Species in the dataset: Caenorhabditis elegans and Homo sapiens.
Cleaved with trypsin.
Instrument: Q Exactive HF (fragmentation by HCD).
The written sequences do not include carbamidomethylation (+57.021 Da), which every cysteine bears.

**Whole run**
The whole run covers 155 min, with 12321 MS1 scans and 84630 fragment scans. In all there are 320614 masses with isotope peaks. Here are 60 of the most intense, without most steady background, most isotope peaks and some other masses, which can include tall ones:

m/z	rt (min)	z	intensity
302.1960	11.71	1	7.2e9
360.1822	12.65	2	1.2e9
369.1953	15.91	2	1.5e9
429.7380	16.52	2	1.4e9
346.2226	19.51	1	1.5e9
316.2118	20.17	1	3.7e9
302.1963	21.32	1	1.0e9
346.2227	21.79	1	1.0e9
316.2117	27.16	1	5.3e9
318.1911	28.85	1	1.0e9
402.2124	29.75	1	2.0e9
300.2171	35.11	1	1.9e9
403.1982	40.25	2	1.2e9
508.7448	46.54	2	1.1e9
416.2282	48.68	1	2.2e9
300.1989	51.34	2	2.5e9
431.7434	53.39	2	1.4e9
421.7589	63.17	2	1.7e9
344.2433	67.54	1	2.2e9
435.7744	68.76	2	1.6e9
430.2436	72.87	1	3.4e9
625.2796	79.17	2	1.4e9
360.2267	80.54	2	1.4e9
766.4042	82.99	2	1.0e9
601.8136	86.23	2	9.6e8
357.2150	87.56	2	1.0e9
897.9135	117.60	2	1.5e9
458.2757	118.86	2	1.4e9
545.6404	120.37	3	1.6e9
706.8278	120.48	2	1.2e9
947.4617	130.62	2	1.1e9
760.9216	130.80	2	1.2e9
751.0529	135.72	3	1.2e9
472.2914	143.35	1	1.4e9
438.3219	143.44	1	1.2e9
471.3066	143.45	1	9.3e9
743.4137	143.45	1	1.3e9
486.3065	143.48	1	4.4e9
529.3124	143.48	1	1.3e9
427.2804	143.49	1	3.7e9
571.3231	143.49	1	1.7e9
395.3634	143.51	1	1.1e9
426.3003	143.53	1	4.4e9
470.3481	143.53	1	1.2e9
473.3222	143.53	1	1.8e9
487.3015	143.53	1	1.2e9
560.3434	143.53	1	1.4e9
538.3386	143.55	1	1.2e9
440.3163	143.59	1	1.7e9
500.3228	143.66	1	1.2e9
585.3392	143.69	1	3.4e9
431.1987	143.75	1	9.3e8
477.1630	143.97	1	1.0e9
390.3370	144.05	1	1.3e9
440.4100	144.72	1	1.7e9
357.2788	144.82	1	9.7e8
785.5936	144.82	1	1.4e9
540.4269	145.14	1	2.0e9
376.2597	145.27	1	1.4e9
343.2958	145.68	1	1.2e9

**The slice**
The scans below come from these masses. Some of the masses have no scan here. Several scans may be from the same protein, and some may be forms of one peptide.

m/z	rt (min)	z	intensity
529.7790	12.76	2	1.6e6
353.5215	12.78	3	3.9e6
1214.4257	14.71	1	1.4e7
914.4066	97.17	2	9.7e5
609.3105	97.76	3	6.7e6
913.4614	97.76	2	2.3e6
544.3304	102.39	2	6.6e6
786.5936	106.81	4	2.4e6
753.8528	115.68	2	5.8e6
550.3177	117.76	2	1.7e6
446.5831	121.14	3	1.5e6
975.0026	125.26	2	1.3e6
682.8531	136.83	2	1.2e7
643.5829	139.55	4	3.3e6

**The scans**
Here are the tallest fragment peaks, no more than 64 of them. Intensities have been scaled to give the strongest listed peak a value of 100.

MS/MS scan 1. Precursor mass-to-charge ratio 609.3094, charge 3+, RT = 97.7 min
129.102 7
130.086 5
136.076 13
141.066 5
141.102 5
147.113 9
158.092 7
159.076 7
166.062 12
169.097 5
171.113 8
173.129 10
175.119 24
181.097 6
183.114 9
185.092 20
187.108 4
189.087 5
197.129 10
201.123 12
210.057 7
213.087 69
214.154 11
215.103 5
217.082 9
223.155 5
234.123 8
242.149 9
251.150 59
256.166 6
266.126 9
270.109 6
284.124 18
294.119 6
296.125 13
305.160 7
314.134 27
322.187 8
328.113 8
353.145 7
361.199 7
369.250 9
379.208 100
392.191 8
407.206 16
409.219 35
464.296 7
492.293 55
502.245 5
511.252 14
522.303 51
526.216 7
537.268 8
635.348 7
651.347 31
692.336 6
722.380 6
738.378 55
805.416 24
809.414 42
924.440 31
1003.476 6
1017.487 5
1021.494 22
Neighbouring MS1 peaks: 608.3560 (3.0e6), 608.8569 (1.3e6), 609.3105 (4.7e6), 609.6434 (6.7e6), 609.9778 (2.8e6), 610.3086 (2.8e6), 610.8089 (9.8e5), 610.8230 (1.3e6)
Interpretation: IHQLPTDPDASEISFR
Posterior probability: 99%
Protein: NADH dehydrogenase [ubiquinone] 1 alpha subcomplex subunit 1 (B0205.13, Q336L1)
Matched peaks: 379.208 -> b3, 213.087 -> int DP, 251.150 -> b2, 492.293 -> b4, 738.378 -> y6, 522.303 -> y4, 809.414 -> y7, 409.219 -> y3, 651.347 -> y5, 924.440 -> y8, 314.134 -> int PTD, 175.119 -> y1, 805.416 -> b7, 1021.494 -> y9, 185.092 -> int DP-CO, 284.124 -> int PDA, 511.252 -> y9++, 296.125 -> int PTD-H2O, 201.123 -> int IS, 214.154 -> int QL-CO, 173.129 -> int IS-CO, 242.149 -> int QL, 266.126 -> int HQ, 183.114 -> int IS-H2O, 217.082 -> int TD, 322.187 -> y2, 392.191 -> y3-NH3, 328.113 -> int DPD, 361.199 -> b3-H2O, 159.076 -> int AS, 305.160 -> y2-NH3, 158.092 -> y1-NH3, 464.296 -> a4, 526.216 -> int PTDPD, 1003.476 -> y9-H2O, 141.066 -> int AS-H2O, 189.087 -> int TD-CO, 223.155 -> a2, 502.245 -> y9-H2O++

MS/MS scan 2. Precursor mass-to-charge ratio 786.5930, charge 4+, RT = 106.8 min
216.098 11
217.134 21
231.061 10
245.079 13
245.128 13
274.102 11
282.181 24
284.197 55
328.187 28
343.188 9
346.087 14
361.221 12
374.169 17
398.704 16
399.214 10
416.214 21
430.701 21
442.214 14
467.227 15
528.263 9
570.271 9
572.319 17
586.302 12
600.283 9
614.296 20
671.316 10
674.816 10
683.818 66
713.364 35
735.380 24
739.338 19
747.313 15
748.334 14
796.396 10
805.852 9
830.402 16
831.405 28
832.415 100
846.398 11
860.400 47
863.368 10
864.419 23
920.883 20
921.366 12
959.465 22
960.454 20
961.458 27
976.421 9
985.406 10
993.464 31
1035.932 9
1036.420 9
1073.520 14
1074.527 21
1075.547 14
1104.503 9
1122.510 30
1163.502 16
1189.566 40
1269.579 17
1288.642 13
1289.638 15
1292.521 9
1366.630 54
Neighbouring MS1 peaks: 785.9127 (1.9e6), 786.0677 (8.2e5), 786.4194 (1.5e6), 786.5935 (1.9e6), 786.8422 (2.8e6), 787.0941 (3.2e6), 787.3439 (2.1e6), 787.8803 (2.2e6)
Interpretation: LSEHFVM(ox)VNTEDDDEPFEEEYRPDGK
Posterior probability: 99%
Protein: Thioredoxin domain-containing protein (txdc-12.1, Q9NA78)
Matched peaks: 683.818 -> y11++, 1366.630 -> y11, 860.400 -> b7, 713.364 -> b6, 993.464 -> y8, 1122.510 -> y9, 735.380 -> y6, 864.419 -> y7, 959.465 -> b8, 416.214 -> y4, 217.134 -> int PF-CO, 430.701 -> b7++, 614.296 -> b5, 920.883 -> y15++, 739.338 -> y12-H2O++, 1269.579 -> y10, 374.169 -> int EPF, 572.319 -> y5, 467.227 -> b4, 346.087 -> int DDD, 748.334 -> y12++, 1073.520 -> b9, 245.128 -> int PF, 245.079 -> int ED, 586.302 -> a5, 216.098 -> int NT, 985.406 -> y16++, 863.368 -> y14++, 674.816 -> y11-H2O++, 231.061 -> int DD, 796.396 -> b7-CH4SO, 805.852 -> y13++, 1104.503 -> y9-H2O, 1035.932 -> y17++

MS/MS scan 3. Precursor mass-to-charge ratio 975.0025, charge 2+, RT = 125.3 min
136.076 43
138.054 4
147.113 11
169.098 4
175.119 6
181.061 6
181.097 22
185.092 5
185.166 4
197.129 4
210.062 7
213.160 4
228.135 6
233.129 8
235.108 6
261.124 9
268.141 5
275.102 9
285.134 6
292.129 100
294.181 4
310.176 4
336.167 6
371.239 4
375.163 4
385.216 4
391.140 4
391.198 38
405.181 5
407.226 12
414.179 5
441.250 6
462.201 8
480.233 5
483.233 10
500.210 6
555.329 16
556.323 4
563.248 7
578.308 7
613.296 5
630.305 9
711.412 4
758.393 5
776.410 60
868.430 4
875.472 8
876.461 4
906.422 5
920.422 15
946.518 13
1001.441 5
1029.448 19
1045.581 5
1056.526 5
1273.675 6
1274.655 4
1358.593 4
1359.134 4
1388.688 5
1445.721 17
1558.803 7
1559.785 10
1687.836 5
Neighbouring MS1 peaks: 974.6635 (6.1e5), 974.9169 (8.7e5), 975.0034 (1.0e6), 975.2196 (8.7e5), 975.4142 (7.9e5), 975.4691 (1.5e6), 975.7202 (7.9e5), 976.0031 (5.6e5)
Interpretation: YQVIGDNNVAVPTHFFK
Posterior probability: 99%
Protein: Endonuclease G, mitochondrial (cps-6, Q95NM6)
Matched peaks: 292.129 -> b2, 776.410 -> y6, 136.076 -> immonium Y, 391.198 -> b3, 1445.721 -> y13, 946.518 -> y8, 147.113 -> y1, 483.233 -> int PTHF, 275.102 -> b2-NH3, 630.305 -> int PTHFF, 875.472 -> y7, 578.308 -> y4, 1558.803 -> y14, 285.134 -> int HF, 228.135 -> int QV, 336.167 -> int PTH, 441.250 -> y3, 1273.675 -> y11, 1388.688 -> y12, 758.393 -> y6-H2O, 1045.581 -> y9, 185.166 -> int VI-CO, 213.160 -> int VI, 197.129 -> int VP, 294.181 -> y2

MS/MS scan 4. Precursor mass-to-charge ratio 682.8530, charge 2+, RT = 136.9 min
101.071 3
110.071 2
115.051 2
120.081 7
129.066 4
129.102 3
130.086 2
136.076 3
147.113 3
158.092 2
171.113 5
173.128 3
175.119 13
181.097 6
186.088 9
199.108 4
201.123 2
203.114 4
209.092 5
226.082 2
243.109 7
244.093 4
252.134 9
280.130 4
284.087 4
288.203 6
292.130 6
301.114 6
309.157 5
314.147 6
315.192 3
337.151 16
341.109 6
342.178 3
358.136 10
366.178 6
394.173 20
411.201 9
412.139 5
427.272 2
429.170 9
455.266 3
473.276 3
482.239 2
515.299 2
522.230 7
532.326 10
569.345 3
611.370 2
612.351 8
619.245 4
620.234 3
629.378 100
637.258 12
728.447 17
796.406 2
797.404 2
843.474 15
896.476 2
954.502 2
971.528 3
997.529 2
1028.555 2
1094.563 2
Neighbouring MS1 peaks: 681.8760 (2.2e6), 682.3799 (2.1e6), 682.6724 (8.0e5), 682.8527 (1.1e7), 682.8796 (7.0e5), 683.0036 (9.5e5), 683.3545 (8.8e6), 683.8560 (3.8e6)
Interpretation: not identified

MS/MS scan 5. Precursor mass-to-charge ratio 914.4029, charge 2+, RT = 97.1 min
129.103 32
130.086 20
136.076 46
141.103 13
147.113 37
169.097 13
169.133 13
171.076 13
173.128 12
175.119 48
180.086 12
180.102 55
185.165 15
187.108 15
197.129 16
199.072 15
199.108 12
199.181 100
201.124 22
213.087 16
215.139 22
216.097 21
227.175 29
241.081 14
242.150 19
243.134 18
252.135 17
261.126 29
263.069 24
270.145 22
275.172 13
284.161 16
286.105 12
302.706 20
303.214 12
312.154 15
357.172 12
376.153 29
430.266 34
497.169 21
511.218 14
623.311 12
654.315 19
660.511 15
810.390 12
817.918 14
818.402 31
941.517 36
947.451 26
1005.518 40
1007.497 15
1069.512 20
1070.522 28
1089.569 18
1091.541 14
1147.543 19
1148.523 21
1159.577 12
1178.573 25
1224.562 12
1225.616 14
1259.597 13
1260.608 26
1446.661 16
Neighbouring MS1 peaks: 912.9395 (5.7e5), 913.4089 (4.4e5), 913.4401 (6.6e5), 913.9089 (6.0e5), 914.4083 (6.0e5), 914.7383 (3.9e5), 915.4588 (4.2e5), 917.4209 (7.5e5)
Interpretation: not identified

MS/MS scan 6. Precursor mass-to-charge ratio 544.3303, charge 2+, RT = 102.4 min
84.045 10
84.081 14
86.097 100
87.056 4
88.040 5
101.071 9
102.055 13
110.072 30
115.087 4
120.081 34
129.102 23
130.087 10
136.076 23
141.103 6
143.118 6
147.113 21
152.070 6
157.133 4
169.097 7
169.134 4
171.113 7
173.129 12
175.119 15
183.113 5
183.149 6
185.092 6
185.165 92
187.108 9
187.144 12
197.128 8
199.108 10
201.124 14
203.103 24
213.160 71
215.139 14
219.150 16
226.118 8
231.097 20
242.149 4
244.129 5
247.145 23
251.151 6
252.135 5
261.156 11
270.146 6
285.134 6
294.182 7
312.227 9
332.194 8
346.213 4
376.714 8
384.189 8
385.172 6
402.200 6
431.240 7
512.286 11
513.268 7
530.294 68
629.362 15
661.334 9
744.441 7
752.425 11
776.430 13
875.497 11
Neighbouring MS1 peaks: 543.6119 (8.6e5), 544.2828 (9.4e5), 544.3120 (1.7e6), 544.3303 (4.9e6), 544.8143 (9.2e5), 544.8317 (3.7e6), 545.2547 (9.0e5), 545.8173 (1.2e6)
Interpretation: VLVFVPTANK
Posterior probability: 99%
Protein: Ubiquilin (ubql-1, G5EFF7)
Matched peaks: 86.097 -> immonium L/I, 185.165 -> a2, 213.160 -> b2, 530.294 -> y5, 120.081 -> immonium F, 129.102 -> y1-H2O, 247.145 -> int VF, 147.113 -> y1, 219.150 -> int VF-CO, 629.362 -> y6, 84.081 -> immonium K-NH3, 776.430 -> y7, 875.497 -> y8, 512.286 -> y5-H2O, 261.156 -> y2, 199.108 -> int PT, 130.087 -> y1-NH3, 312.227 -> b3, 332.194 -> y3, 197.128 -> int VP, 384.189 -> int PTAN, 513.268 -> y5-NH3, 171.113 -> int PT-CO, 270.146 -> int PTA, 244.129 -> y2-NH3, 252.135 -> int PTA-H2O, 169.134 -> int VP-CO, 346.213 -> int VFV, 87.056 -> immonium N

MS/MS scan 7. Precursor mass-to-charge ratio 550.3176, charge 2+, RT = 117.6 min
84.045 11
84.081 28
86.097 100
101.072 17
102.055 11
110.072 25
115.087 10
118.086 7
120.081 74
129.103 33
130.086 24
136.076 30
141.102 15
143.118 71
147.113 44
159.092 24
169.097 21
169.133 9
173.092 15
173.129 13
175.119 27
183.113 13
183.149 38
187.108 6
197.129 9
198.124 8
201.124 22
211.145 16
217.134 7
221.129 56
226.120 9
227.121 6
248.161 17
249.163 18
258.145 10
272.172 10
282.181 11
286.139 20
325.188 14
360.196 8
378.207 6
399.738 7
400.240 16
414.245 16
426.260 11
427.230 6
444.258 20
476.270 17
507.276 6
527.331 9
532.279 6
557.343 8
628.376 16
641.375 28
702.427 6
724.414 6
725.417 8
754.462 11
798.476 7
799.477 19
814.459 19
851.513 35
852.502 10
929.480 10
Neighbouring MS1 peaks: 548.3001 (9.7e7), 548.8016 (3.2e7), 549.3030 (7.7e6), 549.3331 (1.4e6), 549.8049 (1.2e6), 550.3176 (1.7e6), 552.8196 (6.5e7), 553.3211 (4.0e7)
Interpretation: TFPLNLAAPR
Posterior probability: 99%
Protein: E3 ubiquitin-protein ligase UBR5 (ubr-5, G5EDT9)
Matched peaks: 86.097 -> immonium L/I, 120.081 -> immonium F, 221.129 -> a2, 851.513 -> y8, 641.375 -> y6, 175.119 -> y1, 414.245 -> y4, 325.188 -> int PLN, 754.462 -> y7, 426.260 -> y8++, 272.172 -> y2, 527.331 -> y5

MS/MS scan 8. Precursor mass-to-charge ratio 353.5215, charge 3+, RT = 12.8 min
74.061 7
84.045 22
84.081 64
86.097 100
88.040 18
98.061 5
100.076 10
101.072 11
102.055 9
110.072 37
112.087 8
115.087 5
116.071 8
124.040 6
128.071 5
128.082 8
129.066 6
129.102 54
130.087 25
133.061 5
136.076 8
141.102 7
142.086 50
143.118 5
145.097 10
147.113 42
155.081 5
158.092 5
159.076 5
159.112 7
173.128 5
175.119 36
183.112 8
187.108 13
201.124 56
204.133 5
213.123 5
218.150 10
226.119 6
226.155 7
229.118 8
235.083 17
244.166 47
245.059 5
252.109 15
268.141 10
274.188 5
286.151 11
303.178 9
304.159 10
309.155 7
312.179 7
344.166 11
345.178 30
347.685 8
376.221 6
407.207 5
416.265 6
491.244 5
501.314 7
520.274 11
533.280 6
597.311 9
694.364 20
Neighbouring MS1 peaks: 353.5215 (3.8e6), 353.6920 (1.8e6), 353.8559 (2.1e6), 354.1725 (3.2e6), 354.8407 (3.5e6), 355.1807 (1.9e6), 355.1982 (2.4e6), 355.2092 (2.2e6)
Interpretation: INHPGEVHR
Posterior probability: 90%
Protein: Probable histone-binding protein rba-1 (rba-1, P90917)
Matched peaks: 86.097 -> immonium L/I, 110.072 -> immonium H, 175.119 -> y1, 84.045 -> immonium E-H2O, 694.364 -> y6, 102.055 -> immonium E, 597.311 -> y5, 112.087 -> immonium R-NH3, 347.685 -> y6++, 312.179 -> y2, 158.092 -> y1-NH3, 407.207 -> y7-H2O++

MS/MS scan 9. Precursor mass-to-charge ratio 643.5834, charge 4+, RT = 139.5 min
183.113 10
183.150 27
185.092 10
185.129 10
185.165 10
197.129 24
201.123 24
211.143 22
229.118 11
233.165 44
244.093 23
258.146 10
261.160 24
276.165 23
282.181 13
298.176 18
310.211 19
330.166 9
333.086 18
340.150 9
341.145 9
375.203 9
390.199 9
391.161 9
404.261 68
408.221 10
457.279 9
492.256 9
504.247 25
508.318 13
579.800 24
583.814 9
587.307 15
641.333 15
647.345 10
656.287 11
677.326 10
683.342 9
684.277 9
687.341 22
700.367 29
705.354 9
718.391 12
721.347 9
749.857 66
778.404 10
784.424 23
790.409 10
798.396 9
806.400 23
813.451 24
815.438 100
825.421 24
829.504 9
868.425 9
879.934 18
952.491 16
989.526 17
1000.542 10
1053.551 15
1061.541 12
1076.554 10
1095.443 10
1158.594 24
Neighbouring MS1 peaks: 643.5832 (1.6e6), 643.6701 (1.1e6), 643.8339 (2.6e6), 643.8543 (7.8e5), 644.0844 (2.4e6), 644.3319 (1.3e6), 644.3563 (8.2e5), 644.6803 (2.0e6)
Interpretation: IFNEPVIFLGCDITHPAAGDTRK
Posterior probability: 99%
Protein: Protein argonaute-1 (alg-2, O16720)
Matched peaks: 815.438 -> y8, 404.261 -> y3, 749.857 -> y14++, 233.165 -> a2, 700.367 -> b6, 504.247 -> b4, 261.160 -> b2, 197.129 -> int PV, 201.123 -> int DI-CO, 813.451 -> b7, 244.093 -> int NE, 806.400 -> y15++, 310.211 -> int PVI, 333.086 -> int GCD, 879.934 -> y16++, 952.491 -> y9, 641.333 -> y12++, 1053.551 -> y10, 718.391 -> y7, 229.118 -> int DI, 647.345 -> y6, 408.221 -> y8++, 583.814 -> y11++, 683.342 -> b6-NH3, 375.203 -> b3, 391.161 -> int FNE, 330.166 -> int DIT, 721.347 -> y13++, 457.279 -> int PVIF, 341.145 -> int NEP

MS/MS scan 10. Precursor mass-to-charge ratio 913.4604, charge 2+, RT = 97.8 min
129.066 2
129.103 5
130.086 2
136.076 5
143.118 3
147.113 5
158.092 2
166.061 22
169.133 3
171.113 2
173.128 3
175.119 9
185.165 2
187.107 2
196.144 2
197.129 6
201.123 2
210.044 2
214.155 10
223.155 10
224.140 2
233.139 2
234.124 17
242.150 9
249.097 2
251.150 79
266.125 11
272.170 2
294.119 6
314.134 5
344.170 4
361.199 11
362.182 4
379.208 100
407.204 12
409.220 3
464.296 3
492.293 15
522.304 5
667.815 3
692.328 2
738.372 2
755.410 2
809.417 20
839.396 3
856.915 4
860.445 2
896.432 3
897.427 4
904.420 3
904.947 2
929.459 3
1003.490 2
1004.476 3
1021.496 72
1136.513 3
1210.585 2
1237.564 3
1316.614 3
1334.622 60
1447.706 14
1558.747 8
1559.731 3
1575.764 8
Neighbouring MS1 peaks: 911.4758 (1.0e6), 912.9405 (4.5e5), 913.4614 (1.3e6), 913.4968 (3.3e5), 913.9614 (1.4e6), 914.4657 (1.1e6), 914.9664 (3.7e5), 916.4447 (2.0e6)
Same neutral mass as scan 1, at another charge and at about the same time. Shared peaks include scan 1's b3, b4, y1, y3, y4, y6, y7 and y9.
Interpretation: IHQLPTDPDASEISFR
Posterior probability: 99%
Protein: NADH dehydrogenase [ubiquinone] 1 alpha subcomplex subunit 1 (B0205.13, Q336L1)
Matched peaks: 379.208 -> b3, 251.150 -> b2, 1021.496 -> y9, 1334.622 -> y12, 809.417 -> y7, 492.293 -> b4, 1447.706 -> y13, 361.199 -> b3-H2O, 266.125 -> int HQ, 214.155 -> int QL-CO, 223.155 -> a2, 242.150 -> int QL, 175.119 -> y1, 1558.747 -> y14-NH3, 1575.764 -> y14, 522.304 -> y4, 314.134 -> int PTD, 362.182 -> b3-NH3, 856.915 -> y15++, 667.815 -> y12++, 1316.614 -> y12-H2O, 464.296 -> a4, 1004.476 -> y9-NH3, 1237.564 -> y11, 409.220 -> y3, 1136.513 -> y10, 173.128 -> int IS-CO, 201.123 -> int IS, 738.372 -> y6, 233.139 -> b2-H2O, 1003.490 -> y9-H2O, 904.947 -> precursor-NH3++, 158.092 -> y1-NH3

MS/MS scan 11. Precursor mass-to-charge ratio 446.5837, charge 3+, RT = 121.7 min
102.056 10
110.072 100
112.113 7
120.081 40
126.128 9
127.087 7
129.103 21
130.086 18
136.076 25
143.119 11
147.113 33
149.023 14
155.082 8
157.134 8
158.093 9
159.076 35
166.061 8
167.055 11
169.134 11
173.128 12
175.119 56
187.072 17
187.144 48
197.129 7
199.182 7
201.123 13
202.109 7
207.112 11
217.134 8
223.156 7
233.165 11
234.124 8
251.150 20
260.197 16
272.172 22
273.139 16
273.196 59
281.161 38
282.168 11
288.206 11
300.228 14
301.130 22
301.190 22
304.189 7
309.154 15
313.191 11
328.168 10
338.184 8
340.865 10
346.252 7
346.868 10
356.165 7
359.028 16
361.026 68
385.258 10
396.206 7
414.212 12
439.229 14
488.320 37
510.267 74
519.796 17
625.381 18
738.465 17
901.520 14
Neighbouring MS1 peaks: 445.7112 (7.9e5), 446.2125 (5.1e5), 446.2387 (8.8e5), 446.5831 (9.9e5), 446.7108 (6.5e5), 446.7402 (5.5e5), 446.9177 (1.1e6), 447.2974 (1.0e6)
Interpretation: DALHYIHSLLR
Posterior probability: 99%
Protein: E3 ubiquitin-protein ligase UBR5 (ubr-5, G5EDT9)
Matched peaks: 110.072 -> immonium H, 175.119 -> y1, 488.320 -> y4, 159.076 -> a2, 136.076 -> immonium Y, 625.381 -> y5, 738.465 -> y6, 519.796 -> y8++, 187.072 -> b2, 901.520 -> y7, 414.212 -> int LHY, 313.191 -> y5++, 288.206 -> y2, 346.868 -> y8+++, 158.093 -> y1-NH3, 338.184 -> int IHS, 304.189 -> y5-H2O++

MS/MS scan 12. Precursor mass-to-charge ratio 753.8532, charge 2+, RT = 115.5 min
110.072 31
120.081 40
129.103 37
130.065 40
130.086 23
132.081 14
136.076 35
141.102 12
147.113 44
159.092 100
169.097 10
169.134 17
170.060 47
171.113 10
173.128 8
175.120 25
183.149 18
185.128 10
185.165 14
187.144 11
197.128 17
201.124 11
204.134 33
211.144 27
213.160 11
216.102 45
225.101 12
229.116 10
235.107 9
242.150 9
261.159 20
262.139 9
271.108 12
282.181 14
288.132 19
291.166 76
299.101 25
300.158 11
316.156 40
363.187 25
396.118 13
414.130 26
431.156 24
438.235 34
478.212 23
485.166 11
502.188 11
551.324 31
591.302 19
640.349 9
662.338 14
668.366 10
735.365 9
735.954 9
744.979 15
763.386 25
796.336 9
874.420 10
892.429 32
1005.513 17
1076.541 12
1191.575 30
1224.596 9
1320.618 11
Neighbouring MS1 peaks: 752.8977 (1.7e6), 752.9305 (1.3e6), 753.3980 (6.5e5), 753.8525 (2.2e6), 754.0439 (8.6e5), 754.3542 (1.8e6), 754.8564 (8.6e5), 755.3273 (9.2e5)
Interpretation: WEDAIETALDTDK
Posterior probability: 99%
Protein: Thioredoxin domain-containing protein (txdc-12.1, Q9NA78)
Matched peaks: 159.092 -> immonium W, 147.113 -> y1, 129.103 -> y1-H2O, 892.429 -> y8, 1191.575 -> y11, 363.187 -> y3, 763.386 -> y7, 431.156 -> b3, 130.086 -> y1-NH3, 478.212 -> y4, 288.132 -> a2, 591.302 -> y5, 1005.513 -> y9, 662.338 -> y6, 1076.541 -> y10, 300.158 -> int DAI, 1320.618 -> y12, 502.188 -> b4, 874.420 -> y8-H2O, 262.139 -> y2

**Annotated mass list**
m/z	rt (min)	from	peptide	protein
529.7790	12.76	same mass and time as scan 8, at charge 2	INHPGEVHR	rba-1
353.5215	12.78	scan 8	INHPGEVHR	rba-1
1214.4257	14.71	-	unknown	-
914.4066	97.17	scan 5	unknown	-
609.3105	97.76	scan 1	IHQLPTDPDASEISFR	NADH dehydrogenase [ubiquinone] 1 alpha subcomplex subunit 1 (Q336L1)
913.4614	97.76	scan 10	IHQLPTDPDASEISFR	NADH dehydrogenase [ubiquinone] 1 alpha subcomplex subunit 1 (Q336L1)
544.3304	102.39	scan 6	VLVFVPTANK	ubql-1
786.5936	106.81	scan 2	LSEHFVM(ox)VNTEDDDEPFEEEYRPDGK	txdc-12.1
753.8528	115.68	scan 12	WEDAIETALDTDK	txdc-12.1
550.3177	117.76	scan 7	TFPLNLAAPR	ubr-5
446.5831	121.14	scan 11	DALHYIHSLLR	ubr-5
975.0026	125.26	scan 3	YQVIGDNNVAVPTHFFK	cps-6
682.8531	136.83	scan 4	unknown	-
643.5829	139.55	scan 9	IFNEPVIFLGCDITHPAAGDTRK	alg-2

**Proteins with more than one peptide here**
- Scans 2 and 12: 2 peptides of Thioredoxin domain-containing protein (txdc-12.1, Q9NA78). These scans cover residues 42-54 and 87-112 of its 186 residues.
- Scans 7 and 11: 2 peptides of E3 ubiquitin-protein ligase UBR5 (ubr-5, G5EDT9). These scans cover residues 2070-2080 and 2514-2523 of its 2944 residues.